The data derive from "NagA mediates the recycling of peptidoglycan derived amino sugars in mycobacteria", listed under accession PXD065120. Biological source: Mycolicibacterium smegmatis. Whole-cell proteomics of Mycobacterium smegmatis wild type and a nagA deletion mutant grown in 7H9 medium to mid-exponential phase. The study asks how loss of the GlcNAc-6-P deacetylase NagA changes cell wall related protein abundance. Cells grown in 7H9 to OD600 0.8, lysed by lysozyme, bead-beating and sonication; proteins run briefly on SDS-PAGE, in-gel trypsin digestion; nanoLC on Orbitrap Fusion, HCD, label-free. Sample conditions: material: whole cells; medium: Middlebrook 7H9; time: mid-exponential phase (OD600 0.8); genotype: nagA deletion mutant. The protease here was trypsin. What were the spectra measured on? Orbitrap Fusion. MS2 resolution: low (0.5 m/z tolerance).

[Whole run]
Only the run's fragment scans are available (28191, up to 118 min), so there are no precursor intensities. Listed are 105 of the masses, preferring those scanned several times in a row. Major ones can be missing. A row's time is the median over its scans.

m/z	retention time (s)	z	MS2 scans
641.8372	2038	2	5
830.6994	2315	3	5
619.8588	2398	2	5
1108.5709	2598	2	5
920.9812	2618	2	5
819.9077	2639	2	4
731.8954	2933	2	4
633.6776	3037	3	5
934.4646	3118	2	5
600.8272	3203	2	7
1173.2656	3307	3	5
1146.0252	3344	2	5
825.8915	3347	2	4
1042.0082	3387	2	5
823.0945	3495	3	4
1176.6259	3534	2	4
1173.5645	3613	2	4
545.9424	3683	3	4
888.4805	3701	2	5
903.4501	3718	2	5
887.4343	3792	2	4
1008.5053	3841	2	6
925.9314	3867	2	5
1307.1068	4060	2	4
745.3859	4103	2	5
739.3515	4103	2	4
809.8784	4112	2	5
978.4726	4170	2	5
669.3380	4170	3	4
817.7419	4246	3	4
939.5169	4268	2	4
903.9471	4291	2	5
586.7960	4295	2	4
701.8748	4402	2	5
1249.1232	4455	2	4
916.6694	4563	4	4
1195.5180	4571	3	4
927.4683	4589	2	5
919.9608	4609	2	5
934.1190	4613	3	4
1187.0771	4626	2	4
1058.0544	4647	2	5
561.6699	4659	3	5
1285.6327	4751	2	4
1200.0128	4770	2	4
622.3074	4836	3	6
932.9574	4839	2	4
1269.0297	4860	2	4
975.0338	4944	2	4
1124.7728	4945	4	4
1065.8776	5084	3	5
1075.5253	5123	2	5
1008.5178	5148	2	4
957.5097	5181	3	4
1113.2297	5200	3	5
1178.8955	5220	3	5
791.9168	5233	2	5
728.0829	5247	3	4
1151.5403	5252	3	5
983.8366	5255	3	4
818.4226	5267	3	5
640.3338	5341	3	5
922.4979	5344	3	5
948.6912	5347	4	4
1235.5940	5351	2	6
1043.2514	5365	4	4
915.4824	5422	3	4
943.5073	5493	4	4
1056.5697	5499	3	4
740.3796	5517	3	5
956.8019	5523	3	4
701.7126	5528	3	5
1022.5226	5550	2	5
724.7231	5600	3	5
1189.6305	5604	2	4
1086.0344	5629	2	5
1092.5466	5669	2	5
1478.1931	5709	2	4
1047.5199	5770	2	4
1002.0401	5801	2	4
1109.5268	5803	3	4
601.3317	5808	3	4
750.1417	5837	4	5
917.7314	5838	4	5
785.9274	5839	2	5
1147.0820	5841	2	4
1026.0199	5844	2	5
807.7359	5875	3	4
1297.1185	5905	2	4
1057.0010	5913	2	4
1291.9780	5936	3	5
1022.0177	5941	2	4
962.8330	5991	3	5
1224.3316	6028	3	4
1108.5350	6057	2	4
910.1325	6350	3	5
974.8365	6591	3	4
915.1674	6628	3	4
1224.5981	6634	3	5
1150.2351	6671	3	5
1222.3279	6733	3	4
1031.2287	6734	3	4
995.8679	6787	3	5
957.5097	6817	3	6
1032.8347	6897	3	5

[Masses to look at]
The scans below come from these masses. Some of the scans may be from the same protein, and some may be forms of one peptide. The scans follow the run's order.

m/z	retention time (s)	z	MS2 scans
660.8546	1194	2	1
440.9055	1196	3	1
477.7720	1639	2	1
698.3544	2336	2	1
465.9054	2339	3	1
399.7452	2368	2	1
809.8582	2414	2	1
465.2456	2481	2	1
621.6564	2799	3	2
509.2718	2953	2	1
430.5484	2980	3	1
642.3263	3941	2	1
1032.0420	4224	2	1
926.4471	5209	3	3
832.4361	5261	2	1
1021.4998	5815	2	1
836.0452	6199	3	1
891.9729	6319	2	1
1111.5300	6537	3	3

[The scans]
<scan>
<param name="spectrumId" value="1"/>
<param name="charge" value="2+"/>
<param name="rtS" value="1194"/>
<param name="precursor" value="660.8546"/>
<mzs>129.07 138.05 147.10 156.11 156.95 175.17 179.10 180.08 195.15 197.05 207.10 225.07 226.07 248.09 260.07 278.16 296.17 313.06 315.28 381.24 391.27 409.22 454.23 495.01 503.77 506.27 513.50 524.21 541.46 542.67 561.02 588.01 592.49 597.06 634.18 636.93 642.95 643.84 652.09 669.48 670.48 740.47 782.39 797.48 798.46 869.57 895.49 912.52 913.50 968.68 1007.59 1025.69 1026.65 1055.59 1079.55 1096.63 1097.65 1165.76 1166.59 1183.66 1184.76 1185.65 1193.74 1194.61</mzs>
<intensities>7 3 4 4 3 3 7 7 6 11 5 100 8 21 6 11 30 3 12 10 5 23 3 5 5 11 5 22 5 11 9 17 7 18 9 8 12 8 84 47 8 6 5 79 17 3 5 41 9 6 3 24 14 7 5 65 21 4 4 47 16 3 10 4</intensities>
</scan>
Ions assigned: {"y1 +K": 147.10, "y3 +PA": 315.28, "y6 +PTR": 669.48, "y7 +A": 740.47, "y8 +G": 797.48, "y9 +D": 912.52, "y10 +I": 1025.69, "y10++": 513.50, "y11 +A": 1096.63, "y12 +S": 1183.66, "y12++": 592.49, "b2 +HS": 225.07, "b3 +A": 296.17, "b4 +I": 409.22, "b5 +D": 524.21, "b12++": 588.01, "y1-H2O": 129.07, "y4-NH3": 454.23, "y9-NH3": 895.49, "y10-H2O": 1007.59, "y11-NH3": 1079.55, "y12-H2O": 1165.76, "b2-H2O": 207.10, "b3-H2O": 278.16, "b4-H2O": 391.27, "b5-H2O": 506.27, "a2": 197.05, "a4": 381.24, "precursor-H2O++": 652.09, "y6 isotope": 670.48, "y8 isotope": 798.46, "y9 isotope": 913.50, "y10 isotope": 1026.65, "y11 isotope": 1097.65, "y12 isotope": 1184.76}
Peptide: HSAIDGAPTRPAK (confident, 99%)

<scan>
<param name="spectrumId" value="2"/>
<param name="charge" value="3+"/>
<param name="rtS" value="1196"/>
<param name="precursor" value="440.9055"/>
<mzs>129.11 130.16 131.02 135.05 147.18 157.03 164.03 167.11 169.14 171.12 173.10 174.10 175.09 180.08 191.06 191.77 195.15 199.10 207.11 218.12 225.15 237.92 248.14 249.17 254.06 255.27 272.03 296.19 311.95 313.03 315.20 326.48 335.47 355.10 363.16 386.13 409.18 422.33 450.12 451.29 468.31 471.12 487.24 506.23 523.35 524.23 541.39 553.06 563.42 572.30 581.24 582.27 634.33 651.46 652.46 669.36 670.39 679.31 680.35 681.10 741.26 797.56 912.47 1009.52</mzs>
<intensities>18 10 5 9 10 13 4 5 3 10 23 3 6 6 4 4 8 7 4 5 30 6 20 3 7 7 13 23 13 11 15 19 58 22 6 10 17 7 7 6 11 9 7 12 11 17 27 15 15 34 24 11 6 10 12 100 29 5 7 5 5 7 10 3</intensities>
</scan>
Same neutral mass as scan 1, at another charge and at about the same time. The peaks in common include scan 1's b3, b4, b5, y1, y3, y6, y8 and y9.
Ions assigned: {"y1 +K": 147.18, "y2 +A": 218.12, "y3 +P": 315.20, "y5 +TR": 572.30, "y6 +P": 669.36, "y6++": 335.47, "y8 +GA": 797.56, "y9 +D": 912.47, "b2 +HS": 225.15, "b3 +A": 296.19, "b4 +I": 409.18, "b5 +D": 524.23, "b6 +G": 581.24, "y1-H2O": 129.11, "b2-H2O": 207.11, "b5-H2O": 506.23, "b7-H2O": 634.33, "b6 isotope": 582.27, "y6 isotope": 670.39}
Peptide: HSAIDGAPTRPAK (confident, 99%)

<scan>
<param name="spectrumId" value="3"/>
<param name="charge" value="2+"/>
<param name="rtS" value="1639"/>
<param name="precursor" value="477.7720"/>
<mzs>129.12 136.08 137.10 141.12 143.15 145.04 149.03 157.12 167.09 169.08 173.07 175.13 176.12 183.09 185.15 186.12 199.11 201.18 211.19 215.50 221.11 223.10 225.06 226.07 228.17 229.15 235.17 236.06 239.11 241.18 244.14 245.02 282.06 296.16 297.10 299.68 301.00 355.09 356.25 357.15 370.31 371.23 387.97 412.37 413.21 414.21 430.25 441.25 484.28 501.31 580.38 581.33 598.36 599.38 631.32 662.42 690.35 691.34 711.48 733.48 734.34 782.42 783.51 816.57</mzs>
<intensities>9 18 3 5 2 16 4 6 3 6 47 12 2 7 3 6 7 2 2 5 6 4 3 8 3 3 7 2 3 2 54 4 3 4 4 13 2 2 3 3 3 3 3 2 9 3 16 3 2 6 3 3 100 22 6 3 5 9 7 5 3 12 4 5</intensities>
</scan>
Ions assigned: {"y1 +R": 175.13, "y4 +PSA": 430.25, "y5 +A": 501.31, "y6 +P": 598.36, "y6++": 299.68, "y7 +L": 711.48, "y8 +A": 782.42, "b2 +TA": 173.07, "b3 +A": 244.14, "y1-H2O": 157.12, "y2-H2O": 228.17, "y4-NH3": 413.21, "y5-NH3": 484.28, "y6-H2O": 580.38, "y6-NH3": 581.33, "b3-H2O": 226.07, "b8-H2O": 691.34, "a2": 145.04, "y4-NH3 isotope": 414.21, "y6 isotope": 599.38, "y8 isotope": 783.51}
Peptide: TAALPAPSAR (confident, 99%)

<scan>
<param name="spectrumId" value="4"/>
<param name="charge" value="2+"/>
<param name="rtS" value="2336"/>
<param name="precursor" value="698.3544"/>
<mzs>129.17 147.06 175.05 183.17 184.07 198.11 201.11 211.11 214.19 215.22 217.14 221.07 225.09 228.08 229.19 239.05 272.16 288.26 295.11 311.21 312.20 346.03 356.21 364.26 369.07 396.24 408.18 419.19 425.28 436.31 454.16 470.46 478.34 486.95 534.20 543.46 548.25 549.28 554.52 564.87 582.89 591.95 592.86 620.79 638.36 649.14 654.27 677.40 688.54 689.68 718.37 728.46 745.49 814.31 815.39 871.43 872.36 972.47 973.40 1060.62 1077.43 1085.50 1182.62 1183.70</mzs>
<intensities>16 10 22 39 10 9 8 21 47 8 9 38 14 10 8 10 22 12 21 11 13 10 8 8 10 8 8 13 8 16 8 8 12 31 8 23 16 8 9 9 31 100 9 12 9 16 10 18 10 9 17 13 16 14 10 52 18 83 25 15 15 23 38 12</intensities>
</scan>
Ions assigned: {"y1 +R": 175.05, "y2 +P": 272.16, "y3 +F": 419.19, "y4 +E": 548.25, "y5 +E": 677.40, "y6 +H": 814.31, "y6++": 408.18, "y7 +G": 871.43, "y7++": 436.31, "y8 +T": 972.47, "y8++": 486.95, "y9 +L": 1085.50, "y9++": 543.46, "y10 +P": 1182.62, "y10++": 591.95, "b2 +VN": 214.19, "b3 +P": 311.21, "y10-H2O++": 582.89, "a4": 396.24, "y7 isotope": 872.36, "y8 isotope": 973.40, "y10 isotope": 1183.70}
Peptide: VNPLTGHEEFPR (confident, 99%)

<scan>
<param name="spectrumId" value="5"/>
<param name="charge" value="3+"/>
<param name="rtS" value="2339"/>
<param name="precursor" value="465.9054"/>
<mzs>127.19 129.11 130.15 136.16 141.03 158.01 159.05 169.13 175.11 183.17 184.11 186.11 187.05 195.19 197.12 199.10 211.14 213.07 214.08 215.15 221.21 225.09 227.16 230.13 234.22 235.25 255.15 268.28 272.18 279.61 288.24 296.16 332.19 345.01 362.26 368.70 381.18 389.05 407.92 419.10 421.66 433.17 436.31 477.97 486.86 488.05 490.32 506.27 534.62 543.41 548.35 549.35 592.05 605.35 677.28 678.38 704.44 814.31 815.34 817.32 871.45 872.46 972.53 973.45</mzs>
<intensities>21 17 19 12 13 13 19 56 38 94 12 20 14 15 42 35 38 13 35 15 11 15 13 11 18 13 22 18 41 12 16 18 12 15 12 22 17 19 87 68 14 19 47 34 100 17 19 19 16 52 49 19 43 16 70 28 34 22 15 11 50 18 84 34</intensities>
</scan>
The same neutral mass as scan 4, at another charge and at about the same time. The peaks in common include that scan's y6, y6++, y7, y7++, y8, y8++, y9++ and y10++.
Ions assigned: {"y1 +R": 175.11, "y2 +P": 272.18, "y3 +F": 419.10, "y4 +E": 548.35, "y5 +E": 677.28, "y6 +H": 814.31, "y6++": 407.92, "y7 +G": 871.45, "y7++": 436.31, "y8 +T": 972.53, "y8++": 486.86, "y9++ +L": 543.41, "y10++ +P": 592.05, "y11+++ +N": 433.17, "b2 +VN": 214.08, "y2-NH3": 255.15, "b2-NH3": 197.12, "a2": 186.11, "y4 isotope": 549.35, "y5 isotope": 678.38, "y7 isotope": 872.46, "y8 isotope": 973.45}
Peptide: VNPLTGHEEFPR (confident, 99%)

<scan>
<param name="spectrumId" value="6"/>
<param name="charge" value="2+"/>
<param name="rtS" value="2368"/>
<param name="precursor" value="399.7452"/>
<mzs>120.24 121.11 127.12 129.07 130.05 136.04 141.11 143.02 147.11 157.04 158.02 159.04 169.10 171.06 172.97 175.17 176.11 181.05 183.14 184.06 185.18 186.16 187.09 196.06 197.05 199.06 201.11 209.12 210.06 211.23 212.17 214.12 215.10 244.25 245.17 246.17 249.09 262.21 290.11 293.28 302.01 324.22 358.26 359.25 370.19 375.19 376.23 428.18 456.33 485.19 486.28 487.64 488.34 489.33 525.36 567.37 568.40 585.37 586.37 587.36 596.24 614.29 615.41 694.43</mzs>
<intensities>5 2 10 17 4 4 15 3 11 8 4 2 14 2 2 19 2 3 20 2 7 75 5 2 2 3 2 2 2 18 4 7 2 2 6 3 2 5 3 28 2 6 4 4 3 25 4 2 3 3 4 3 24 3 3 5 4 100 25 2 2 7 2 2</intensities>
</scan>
Ions assigned: {"y1 +R": 175.17, "y2 +S": 262.21, "y3 +L": 375.19, "y4 +L": 488.34, "y5 +P": 585.37, "b2 +NV": 214.12, "y1-H2O": 157.04, "y2-H2O": 244.25, "y3-NH3": 358.26, "y5-H2O": 567.37, "a2": 186.16, "y5++ or b3-H2O": 293.28, "y3 isotope": 376.23, "y4 isotope": 489.33, "y5 isotope": 586.37}
Peptide: NVPLLSR (confident, 99%)

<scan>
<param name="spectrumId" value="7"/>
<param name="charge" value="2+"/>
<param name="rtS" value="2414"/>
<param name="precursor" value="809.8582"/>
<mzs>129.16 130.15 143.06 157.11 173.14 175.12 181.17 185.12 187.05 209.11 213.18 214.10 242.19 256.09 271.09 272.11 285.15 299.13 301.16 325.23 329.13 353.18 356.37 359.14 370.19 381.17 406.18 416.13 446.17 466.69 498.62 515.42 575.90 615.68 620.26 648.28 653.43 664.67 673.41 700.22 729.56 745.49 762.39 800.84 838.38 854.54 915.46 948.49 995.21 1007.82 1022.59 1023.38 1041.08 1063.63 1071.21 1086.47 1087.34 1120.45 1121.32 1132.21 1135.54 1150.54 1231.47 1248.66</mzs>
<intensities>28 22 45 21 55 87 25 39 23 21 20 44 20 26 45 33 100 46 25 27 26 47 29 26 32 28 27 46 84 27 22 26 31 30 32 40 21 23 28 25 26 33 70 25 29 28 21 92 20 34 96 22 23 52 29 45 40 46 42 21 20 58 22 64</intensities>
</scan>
Ions assigned: {"y1 +R": 175.12, "y3 +PS": 359.14, "y4 +S": 446.17, "y6 +SD": 648.28, "y7 +N": 762.39, "y8 +W": 948.49, "y9 +D": 1063.63, "y10 +G": 1120.45, "y11 +Q": 1248.66, "b2 +AA": 143.06, "b3 +L": 256.09, "y1-H2O": 157.11, "y11-NH3": 1231.47, "y12-H2O++": 673.41, "b4-H2O": 353.18, "precursor-H2O++": 800.84}
Peptide: AALDQGDWNSDSPSR (confident, 99%)

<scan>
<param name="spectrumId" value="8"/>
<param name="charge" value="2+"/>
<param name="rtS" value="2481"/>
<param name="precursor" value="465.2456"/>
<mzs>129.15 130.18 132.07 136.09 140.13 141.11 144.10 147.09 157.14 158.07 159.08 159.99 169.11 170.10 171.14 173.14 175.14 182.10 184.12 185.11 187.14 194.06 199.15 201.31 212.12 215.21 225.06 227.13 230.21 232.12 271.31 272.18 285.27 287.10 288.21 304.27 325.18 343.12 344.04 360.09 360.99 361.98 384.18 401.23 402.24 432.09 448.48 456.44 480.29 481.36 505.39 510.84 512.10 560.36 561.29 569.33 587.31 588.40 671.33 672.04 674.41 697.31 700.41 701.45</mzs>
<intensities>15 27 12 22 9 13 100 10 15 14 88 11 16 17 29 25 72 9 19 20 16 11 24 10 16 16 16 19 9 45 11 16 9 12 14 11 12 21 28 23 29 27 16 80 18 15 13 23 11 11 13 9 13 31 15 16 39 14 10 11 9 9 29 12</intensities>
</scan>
Ions assigned: {"y1 +R": 175.14, "y2 +E": 304.27, "y3 +P": 401.23, "y4 +W": 587.31, "y5 +L": 700.41, "b2 +QT": 230.21, "b3 +L": 343.12, "y1-H2O": 157.14, "y3-NH3": 384.18, "y4-H2O": 569.33, "b2-H2O": 212.12, "b3-H2O": 325.18, "precursor-H2O++": 456.44, "imm W": 159.08, "y3 isotope": 402.24, "y4 isotope": 588.40, "y5 isotope": 701.45}
Peptide: QTLWPER (confident, 98%)

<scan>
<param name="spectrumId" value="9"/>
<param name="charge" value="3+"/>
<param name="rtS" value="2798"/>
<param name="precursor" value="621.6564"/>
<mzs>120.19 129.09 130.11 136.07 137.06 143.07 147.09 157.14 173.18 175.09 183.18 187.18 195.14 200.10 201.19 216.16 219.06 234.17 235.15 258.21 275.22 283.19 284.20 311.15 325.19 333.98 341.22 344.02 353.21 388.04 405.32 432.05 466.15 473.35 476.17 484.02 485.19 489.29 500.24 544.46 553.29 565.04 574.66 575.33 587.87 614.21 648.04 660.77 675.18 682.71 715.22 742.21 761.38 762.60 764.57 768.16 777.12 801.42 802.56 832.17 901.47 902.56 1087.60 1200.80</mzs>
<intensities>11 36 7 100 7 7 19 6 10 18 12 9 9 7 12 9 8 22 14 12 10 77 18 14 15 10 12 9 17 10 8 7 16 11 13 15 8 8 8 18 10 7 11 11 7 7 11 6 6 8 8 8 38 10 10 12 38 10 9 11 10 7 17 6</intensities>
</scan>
Ions assigned: {"y1 +K": 147.09, "y2 +Q": 275.22, "y4 +TL": 489.29, "y6 +QF": 764.57, "y7 +H": 901.47, "y9 +SV": 1087.60, "y9++": 544.46, "y10 +I": 1200.80, "y14++": 777.12, "b2 +YF": 311.15, "b8++": 432.05, "b11++ +VHQ": 614.21, "y1-H2O": 129.09, "y2-NH3": 258.21, "y14-H2O++": 768.16, "a2": 283.19, "imm F": 120.19, "imm Y": 136.07, "y7 isotope": 902.56}
Peptide: YFASGHISVHQFTLQK (confident, 99%)

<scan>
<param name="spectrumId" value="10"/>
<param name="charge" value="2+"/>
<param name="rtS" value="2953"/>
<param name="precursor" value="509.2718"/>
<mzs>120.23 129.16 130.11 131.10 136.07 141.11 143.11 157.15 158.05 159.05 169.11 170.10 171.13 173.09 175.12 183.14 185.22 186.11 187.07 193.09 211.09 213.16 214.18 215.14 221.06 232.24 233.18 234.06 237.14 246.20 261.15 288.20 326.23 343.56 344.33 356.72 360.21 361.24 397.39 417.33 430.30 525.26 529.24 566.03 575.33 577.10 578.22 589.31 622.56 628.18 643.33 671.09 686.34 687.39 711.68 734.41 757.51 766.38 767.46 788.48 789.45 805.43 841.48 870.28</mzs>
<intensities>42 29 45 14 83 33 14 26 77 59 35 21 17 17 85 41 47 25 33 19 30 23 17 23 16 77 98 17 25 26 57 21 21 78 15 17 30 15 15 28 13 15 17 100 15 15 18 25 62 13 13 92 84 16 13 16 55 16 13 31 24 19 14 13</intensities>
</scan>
Ions assigned: {"y1 +R": 175.12, "y2 +L": 288.20, "y3 +E": 417.33, "y5 +GD": 589.31, "y6 +P": 686.34, "y7 +A": 757.51, "b2 +FL": 261.15, "y1-H2O": 157.15, "a2": 233.18, "y6 isotope": 687.39}
Peptide: FLAPGDELR (confident, 99%)

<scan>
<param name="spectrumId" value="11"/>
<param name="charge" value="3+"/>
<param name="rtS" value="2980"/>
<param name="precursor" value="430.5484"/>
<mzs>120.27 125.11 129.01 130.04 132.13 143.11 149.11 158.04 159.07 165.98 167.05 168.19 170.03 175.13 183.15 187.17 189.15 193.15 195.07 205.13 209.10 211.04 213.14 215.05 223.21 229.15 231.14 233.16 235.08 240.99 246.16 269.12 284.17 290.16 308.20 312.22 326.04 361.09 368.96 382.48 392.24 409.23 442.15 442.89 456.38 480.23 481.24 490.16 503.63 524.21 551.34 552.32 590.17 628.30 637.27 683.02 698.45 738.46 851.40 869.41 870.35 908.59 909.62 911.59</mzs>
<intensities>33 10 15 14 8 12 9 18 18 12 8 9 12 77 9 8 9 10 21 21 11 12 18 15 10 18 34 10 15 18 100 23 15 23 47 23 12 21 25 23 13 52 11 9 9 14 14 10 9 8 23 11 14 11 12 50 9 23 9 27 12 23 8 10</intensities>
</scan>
Ions assigned: {"y1 +R": 175.13, "y2 +A": 246.16, "y3 +D": 361.09, "y4 +E": 490.16, "y5 +F": 637.27, "y7 +MT": 869.41, "y8++ +H": 503.63, "b3 +LGL": 284.17, "y2-NH3": 229.15, "b8-H2O++": 456.38, "a2": 143.11, "a5": 524.21, "imm F": 120.27, "y7 isotope": 870.35}
Peptide: LGLHMTFEDAR (confident, 99%)

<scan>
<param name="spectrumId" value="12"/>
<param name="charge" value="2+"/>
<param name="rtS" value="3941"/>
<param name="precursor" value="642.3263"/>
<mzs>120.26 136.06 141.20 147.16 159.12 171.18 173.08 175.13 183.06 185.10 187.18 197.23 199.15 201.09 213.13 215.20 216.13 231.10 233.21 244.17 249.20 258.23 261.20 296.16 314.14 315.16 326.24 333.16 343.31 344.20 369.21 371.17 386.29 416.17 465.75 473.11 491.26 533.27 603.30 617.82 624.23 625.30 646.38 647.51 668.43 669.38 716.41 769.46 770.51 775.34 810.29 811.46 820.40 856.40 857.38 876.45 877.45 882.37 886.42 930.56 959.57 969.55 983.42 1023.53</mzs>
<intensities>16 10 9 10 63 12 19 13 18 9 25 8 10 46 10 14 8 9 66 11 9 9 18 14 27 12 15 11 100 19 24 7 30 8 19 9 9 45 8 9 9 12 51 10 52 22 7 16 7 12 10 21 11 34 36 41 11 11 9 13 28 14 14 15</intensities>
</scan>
Ions assigned: {"y1 +R": 175.13, "y4 +PGG": 386.29, "y5 +F": 533.27, "y6 +I": 646.38, "y7 +E": 775.34, "y8 +T": 876.45, "y9 +M[Oxidation]": 1023.53, "b2 +FI": 261.20, "y4-NH3": 369.21, "b4-H2O": 491.26, "a2": 233.21, "y6 isotope": 647.51, "y8 isotope": 877.45}
Peptide: FIM[Oxidation]TEIFPGGR (confident, 99%)

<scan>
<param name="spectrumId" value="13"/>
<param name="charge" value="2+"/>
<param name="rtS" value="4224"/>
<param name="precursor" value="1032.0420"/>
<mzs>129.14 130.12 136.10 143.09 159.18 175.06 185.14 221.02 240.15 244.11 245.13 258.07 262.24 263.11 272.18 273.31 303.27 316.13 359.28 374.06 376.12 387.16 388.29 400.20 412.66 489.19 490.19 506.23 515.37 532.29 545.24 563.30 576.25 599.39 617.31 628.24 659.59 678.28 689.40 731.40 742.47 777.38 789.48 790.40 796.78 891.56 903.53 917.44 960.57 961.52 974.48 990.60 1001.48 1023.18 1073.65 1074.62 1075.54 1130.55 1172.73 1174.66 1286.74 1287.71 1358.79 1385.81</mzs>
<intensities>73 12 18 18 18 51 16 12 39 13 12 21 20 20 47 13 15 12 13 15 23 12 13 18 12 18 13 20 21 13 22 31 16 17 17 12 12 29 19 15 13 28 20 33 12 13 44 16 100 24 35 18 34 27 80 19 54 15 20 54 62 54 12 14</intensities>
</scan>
Ions assigned: {"y1 +R": 175.06, "y2 +Q": 303.27, "y4 +GE": 489.19, "y5 +S": 576.25, "y6 +L": 689.40, "y7 +T": 790.40, "y8 +L": 903.53, "y9 +G": 960.57, "y10 +I": 1073.65, "y11 +V": 1172.73, "y12 +N": 1286.74, "y13 +V": 1385.81, "b2 +AA": 143.09, "b3 +E": 272.18, "b4 +K": 400.20, "b5 +Y": 563.30, "b6 +D": 678.28, "b7 +V": 777.38, "b8 +N": 891.56, "b9 +V": 990.60, "b5-H2O": 545.24, "a3": 244.11, "precursor-H2O++": 1023.18, "imm Y": 136.10, "y9 isotope": 961.52, "y10 isotope": 1074.62, "y12 isotope": 1287.71}
Peptide: AAEKYDVNVIGLTLSGEQR (confident, 99%)

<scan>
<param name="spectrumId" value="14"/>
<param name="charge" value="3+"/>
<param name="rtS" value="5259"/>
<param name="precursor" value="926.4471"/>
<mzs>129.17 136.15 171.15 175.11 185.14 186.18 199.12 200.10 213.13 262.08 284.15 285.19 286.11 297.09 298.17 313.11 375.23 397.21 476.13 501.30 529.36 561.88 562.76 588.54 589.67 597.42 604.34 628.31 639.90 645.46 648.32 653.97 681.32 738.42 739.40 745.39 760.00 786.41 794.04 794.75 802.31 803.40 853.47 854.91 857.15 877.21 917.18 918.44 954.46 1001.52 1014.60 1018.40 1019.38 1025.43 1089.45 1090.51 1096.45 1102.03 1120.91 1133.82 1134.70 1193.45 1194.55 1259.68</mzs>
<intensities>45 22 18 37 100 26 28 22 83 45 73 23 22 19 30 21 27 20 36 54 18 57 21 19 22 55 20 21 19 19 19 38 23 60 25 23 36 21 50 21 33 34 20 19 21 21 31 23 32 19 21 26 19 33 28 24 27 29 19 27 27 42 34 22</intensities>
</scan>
Ions assigned: {"y6": 645.46, "b2 +LG": 171.15, "b3 +L": 284.15, "b10": 1025.43, "b19++": 1001.52, "y1-H2O": 129.17, "y6-NH3": 628.31, "y8-H2O": 918.44, "y16++ or b17-H2O++": 877.21}
Peptide: LGLEPGMTLLDIGC[Carbamidomethyl]GWGAC[Carbamidomethyl]MARAAEK (tentative, 60%); or other (tentative, 40%)

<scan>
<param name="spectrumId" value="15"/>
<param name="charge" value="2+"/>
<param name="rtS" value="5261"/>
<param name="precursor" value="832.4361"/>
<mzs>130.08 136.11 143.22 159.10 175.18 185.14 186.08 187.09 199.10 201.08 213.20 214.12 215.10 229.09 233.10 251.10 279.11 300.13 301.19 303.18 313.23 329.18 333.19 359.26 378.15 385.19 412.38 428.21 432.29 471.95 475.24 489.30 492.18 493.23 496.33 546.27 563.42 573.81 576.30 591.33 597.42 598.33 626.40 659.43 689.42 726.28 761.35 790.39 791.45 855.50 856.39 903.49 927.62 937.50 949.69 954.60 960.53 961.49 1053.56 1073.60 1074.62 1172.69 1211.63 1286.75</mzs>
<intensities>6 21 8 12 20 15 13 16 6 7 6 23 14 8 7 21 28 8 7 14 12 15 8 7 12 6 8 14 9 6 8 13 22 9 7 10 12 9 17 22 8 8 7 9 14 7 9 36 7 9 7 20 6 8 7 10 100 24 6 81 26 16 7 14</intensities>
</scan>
Relative to scan 13, the neutral mass is about 399.21 Da lighter. Shared peaks include scan 13's y5, y6, y7, y8, y9, y10, y11 and y12. Moved by the same mass: that scan's b6 to 279.11 (b2 here), b7 to 378.15 (b3 here), b8 to 492.18 (b4 here), b9 to 591.33 (b5 here).
Ions assigned: {"y1 +R": 175.18, "y2 +Q": 303.18, "y3 +E": 432.29, "y4 +G": 489.30, "y5 +S": 576.30, "y6 +L": 689.42, "y7 +T": 790.39, "y8 +L": 903.49, "y9 +G": 960.53, "y10 +I": 1073.60, "y11 +V": 1172.69, "y12 +N": 1286.75, "b2 +YD": 279.11, "b3 +V": 378.15, "b4 +N": 492.18, "b5 +V": 591.33, "b7 +IG": 761.35, "y9-H2O++": 471.95, "b4-NH3": 475.24, "a2": 251.10, "b4 isotope": 493.23, "y7 isotope": 791.45, "y9 isotope": 961.49, "y10 isotope": 1074.62}
Peptide: YDVNVIGLTLSGEQR (confident, 99%)

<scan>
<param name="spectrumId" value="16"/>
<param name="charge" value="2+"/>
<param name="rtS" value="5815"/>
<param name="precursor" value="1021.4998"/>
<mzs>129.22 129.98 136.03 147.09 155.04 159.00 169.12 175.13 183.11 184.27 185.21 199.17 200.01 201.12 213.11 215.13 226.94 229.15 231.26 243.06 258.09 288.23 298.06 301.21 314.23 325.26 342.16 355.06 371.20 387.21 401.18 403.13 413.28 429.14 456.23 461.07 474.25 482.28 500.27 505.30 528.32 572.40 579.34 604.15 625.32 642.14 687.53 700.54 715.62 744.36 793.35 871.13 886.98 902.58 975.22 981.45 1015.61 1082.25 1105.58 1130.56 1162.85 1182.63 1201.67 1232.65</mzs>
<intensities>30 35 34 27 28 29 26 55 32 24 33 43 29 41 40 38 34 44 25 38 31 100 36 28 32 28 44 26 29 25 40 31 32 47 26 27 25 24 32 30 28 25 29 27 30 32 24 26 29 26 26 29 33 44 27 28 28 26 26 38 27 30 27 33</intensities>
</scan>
Ions assigned: {"y1 +R": 175.13, "y2 +L": 288.23, "y3 +D": 403.13, "y6 +EVL": 744.36, "y8 +GT": 902.58, "y9 +L": 1015.61, "y10 +D": 1130.56, "y11 +A": 1201.67, "b4": 429.14, "b5 +A": 500.27, "b2-H2O": 169.12, "b5-H2O": 482.28, "b6-H2O": 579.34, "a2": 159.00, "a4": 401.18}
Peptide: ADLEAPEDADLGTEVLDLR (confident, 99%)

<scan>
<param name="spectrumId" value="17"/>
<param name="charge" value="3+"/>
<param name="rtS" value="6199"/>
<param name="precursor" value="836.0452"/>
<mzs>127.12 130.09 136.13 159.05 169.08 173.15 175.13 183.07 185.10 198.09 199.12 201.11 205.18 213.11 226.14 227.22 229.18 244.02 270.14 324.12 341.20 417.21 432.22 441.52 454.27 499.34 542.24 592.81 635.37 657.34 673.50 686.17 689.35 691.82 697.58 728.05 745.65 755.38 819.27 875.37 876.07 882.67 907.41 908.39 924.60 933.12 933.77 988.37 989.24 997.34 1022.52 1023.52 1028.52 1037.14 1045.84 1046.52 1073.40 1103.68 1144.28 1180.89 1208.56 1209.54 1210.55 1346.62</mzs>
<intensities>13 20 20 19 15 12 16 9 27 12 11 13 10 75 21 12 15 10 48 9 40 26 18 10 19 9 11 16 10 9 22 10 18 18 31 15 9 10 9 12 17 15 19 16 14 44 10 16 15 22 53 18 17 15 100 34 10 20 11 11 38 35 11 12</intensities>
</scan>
Ions assigned: {"y1 +R": 175.13, "y3 +WA": 432.22, "y5 +QE": 689.35, "y7 +AF": 907.41, "y7++": 454.27, "y8 +D": 1022.52, "y9 +W": 1208.56, "y10++ +H": 673.50, "y13++ +LYQ": 875.37, "y14++ +D": 933.12, "y16++ +PQ": 1045.84, "y16+++": 697.58, "b2 +FG": 205.18, "b4 +PD": 417.21, "y2-NH3": 229.18, "imm Y": 136.13, "imm W": 159.05, "y8 isotope": 1023.52, "y9 isotope": 1209.54}
Peptide: FGPDPQDLYQHWDAFQEWAR (confident, 99%)

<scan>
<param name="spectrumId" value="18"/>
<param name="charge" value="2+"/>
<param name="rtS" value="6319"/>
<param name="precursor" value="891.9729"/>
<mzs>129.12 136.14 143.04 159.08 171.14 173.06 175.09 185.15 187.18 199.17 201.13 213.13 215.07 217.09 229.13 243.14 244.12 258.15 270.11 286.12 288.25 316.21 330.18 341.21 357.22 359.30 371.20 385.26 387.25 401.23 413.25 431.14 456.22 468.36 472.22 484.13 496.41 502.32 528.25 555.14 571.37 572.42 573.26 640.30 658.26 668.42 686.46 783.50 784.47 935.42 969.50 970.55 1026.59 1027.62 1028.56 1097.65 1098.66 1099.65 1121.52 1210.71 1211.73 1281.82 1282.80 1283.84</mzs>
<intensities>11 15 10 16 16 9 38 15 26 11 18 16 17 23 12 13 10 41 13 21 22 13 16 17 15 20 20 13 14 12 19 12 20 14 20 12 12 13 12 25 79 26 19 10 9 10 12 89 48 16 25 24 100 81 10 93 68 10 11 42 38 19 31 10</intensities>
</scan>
Ions assigned: {"y1 +R": 175.09, "y2 +L": 288.25, "y3 +V": 387.25, "y5 +AL": 571.37, "y6 +D": 686.46, "y7 +P": 783.50, "y8 +W": 969.50, "y9 +G": 1026.59, "y10 +A": 1097.65, "y11 +L": 1210.71, "y12 +A": 1281.82, "b2 +TD": 217.09, "b3 +V": 316.21, "b4 +D": 431.14, "b5 +A": 502.32, "b6 +A": 573.26, "y2-H2O": 270.11, "b2-H2O": 199.17, "b4-H2O": 413.25, "b5-H2O": 484.13, "a7": 658.26, "y6-H2O or b7-H2O": 668.42, "imm W": 159.08, "y5 isotope": 572.42, "y7 isotope": 784.47, "y9 isotope": 1027.62, "y10 isotope": 1098.66, "y11 isotope": 1211.73}
Peptide: TDVDAALAGWPDALVLR (confident, 99%)

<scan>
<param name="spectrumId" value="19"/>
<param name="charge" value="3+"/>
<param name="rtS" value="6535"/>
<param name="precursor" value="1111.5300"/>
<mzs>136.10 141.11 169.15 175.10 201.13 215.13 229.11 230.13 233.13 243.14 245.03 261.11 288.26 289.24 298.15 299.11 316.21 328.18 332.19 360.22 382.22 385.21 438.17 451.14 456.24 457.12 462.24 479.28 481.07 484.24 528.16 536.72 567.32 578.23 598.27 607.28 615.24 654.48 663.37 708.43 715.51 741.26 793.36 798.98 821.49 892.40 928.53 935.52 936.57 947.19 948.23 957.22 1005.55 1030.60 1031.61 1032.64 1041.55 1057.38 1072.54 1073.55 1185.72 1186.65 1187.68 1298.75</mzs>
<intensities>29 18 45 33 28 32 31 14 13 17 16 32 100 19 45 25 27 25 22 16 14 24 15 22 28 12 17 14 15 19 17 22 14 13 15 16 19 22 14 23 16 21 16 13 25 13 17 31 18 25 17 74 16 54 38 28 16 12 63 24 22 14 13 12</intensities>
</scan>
Ions assigned: {"y1 +R": 175.10, "y2 +L": 288.26, "y5 +GFD": 607.28, "y6 +T": 708.43, "y7 +I": 821.49, "y8 +N": 935.52, "y9 +H": 1072.54, "y10 +L": 1185.72, "y11 +L": 1298.75, "y12++ +M": 715.51, "y14++ +GV": 793.36, "y17++ +PDD": 957.22, "y28+++": 1057.38, "b2 +YP": 261.11, "b3 +A": 332.19, "b4 +F": 479.28, "b6 +FD": 741.26, "y3-H2O": 385.21, "b2-H2O": 243.14, "a2": 233.13, "imm Y": 136.10, "y8 isotope": 936.57, "y9 isotope": 1073.55, "y10 isotope": 1186.65}
Peptide: YPAFFDM[Oxidation]AYNALPDDGVMLLHNITGFDLR (confident, 99%)

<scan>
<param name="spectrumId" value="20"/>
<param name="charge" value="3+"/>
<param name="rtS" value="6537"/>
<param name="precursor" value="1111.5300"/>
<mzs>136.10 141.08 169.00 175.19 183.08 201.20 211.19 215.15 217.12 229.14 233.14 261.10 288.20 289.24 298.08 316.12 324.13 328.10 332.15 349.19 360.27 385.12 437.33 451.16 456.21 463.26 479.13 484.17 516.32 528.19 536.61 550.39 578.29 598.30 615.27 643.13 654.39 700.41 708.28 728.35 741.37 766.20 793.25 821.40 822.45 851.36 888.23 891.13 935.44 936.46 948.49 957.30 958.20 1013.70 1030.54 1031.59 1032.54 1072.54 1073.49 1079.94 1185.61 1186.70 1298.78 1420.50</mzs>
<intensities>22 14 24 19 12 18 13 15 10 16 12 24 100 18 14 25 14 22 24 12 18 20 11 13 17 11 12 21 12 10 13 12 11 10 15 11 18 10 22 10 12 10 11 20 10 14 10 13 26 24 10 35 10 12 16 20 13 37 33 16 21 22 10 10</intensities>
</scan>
The same precursor as scan 19 and at about the same time. Shared peaks include scan 19's y2, y6, y7, y8, y9, y10, y11 and y17++.
Ions assigned: {"y1 +R": 175.19, "y2 +L": 288.20, "y4 +FD": 550.39, "y6 +TG": 708.28, "y7 +I": 821.40, "y8 +N": 935.44, "y9 +H": 1072.54, "y10 +L": 1185.61, "y11 +L": 1298.78, "y17++": 957.30, "y18++ +L": 1013.70, "b2 +YP": 261.10, "b3 +A": 332.15, "b4 +F": 479.13, "b6 +FD": 741.37, "b7 +M[Oxidation]": 888.23, "b12": 1420.50, "a2": 233.14, "a5": 598.30, "y7 isotope": 822.45}
Peptide: YPAFFDM[Oxidation]AYNALPDDGVMLLHNITGFDLR (confident, 99%)

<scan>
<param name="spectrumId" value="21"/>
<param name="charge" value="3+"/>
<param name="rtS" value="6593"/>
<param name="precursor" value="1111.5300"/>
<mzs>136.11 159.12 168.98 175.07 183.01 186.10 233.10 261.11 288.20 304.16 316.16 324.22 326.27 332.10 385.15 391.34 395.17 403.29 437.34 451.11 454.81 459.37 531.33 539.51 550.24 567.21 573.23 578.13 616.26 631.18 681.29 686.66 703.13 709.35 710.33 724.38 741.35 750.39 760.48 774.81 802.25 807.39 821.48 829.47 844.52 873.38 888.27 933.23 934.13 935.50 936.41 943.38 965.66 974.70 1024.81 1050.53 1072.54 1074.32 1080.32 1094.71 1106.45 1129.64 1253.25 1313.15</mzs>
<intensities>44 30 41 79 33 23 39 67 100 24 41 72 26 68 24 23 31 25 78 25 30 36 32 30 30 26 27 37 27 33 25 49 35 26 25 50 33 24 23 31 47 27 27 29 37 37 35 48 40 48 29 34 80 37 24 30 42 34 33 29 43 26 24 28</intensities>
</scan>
The same precursor as scan 19. A modification may sit on another residue here, which would move the fragments between the two sites. The peaks in common include that scan's b2, b3, b6, y1, y2, y7, y8 and y9.
Ions assigned: {"y1 +R": 175.07, "y2 +L": 288.20, "y3 +D": 403.29, "y4 +F": 550.24, "y7 +ITG": 821.48, "y8 +N": 935.50, "y9 +H": 1072.54, "y15+++": 573.23, "y18+++ +LPD": 681.29, "y27+++": 1024.81, "b2 +YP": 261.11, "b3 +A": 332.10, "b6 +FFD": 741.35, "b8 +MA": 943.38, "b9 +Y": 1106.45, "b19++": 1074.32, "b23++": 1313.15, "y3-H2O": 385.15, "a2": 233.10, "a3 or y5++": 304.16, "imm Y": 136.11, "y8 isotope": 936.41}
Peptide: YPAFFDMAYNALPDDGVM[Oxidation]LLHNITGFDLR (leaning, 75%); or YPAFFDM[Oxidation]AYNALPDDGVMLLHNITGFDLR (doubtful, 20%)
Positional isomers that this scan does not fully resolve.

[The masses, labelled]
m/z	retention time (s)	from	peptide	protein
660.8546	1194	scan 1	HSAIDGAPTRPAK	NAD(+) diphosphatase (A0QTS4)
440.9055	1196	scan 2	HSAIDGAPTRPAK	NAD(+) diphosphatase (A0QTS4)
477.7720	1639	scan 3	TAALPAPSAR	HpcE protein (A0QTY3)
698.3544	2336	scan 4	VNPLTGHEEFPR	NAD(+) diphosphatase (A0QTS4)
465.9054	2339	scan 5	VNPLTGHEEFPR	NAD(+) diphosphatase (A0QTS4)
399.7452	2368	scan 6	NVPLLSR	NAD(+) diphosphatase (A0QTS4)
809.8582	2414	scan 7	AALDQGDWNSDSPSR	NAD(+) diphosphatase (A0QTS4)
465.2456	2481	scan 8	QTLWPER	NAD(+) diphosphatase (A0QTS4)
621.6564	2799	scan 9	YFASGHISVHQFTLQK	Cyclopropane-fatty-acyl-phospholipid synthase 1 (A0QS49)
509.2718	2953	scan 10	FLAPGDELR	HpcE protein (A0QTY3)
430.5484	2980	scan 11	LGLHMTFEDAR	Cyclopropane-fatty-acyl-phospholipid synthase 1 (A0QS49)
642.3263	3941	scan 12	FIM[Oxidation]TEIFPGGR	Cyclopropane-fatty-acyl-phospholipid synthase 1 (A0QS49)
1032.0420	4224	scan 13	AAEKYDVNVIGLTLSGEQR	Cyclopropane-fatty-acyl-phospholipid synthase 1 (A0QS49)
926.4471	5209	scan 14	LGLEPGMTLLDIGC[Carbamidomethyl]GWGAC[Carbamidomethyl]MARAAEK (uncertain)	Cyclopropane-fatty-acyl-phospholipid synthase 1 (A0QS49), if the peptide is right
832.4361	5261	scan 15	YDVNVIGLTLSGEQR	Cyclopropane-fatty-acyl-phospholipid synthase 1 (A0QS49)
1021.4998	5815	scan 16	ADLEAPEDADLGTEVLDLR	NAD(+) diphosphatase (A0QTS4)
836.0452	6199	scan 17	FGPDPQDLYQHWDAFQEWAR	HpcE protein (A0QTY3)
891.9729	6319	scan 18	TDVDAALAGWPDALVLR	NAD(+) diphosphatase (A0QTS4)
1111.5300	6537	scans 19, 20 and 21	YPAFFDM[Oxidation]AYNALPDDGVMLLHNITGFDLR	Cyclopropane-fatty-acyl-phospholipid synthase 1 (A0QS49)

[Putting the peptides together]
- Scans 1, 2, 4, 5, 6, 7, 8, 16 and 18: 7 peptides of NAD(+) diphosphatase (MSMEG_1946, A0QTS4). These scans cover residues 11-17, 28-44, 91-109, 138-150, 156-167, 188-194 and 276-290 of its 311 residues.
- Scans 3, 10 and 17: 3 peptides of HpcE protein (MSMEG_2007, A0QTY3). These scans cover residues 29-58 and 254-262 of its 287 residues.
- Scans 9, 11, 12, 13, 15, 19, 20 and 21: 6 peptides of Cyclopropane-fatty-acyl-phospholipid synthase 1 (MSMEG_1350, A0QS49). These scans cover residues 81-99, 146-174, 179-189, 193-203 and 271-286 of its 286 residues. Scan 14 may belong here too.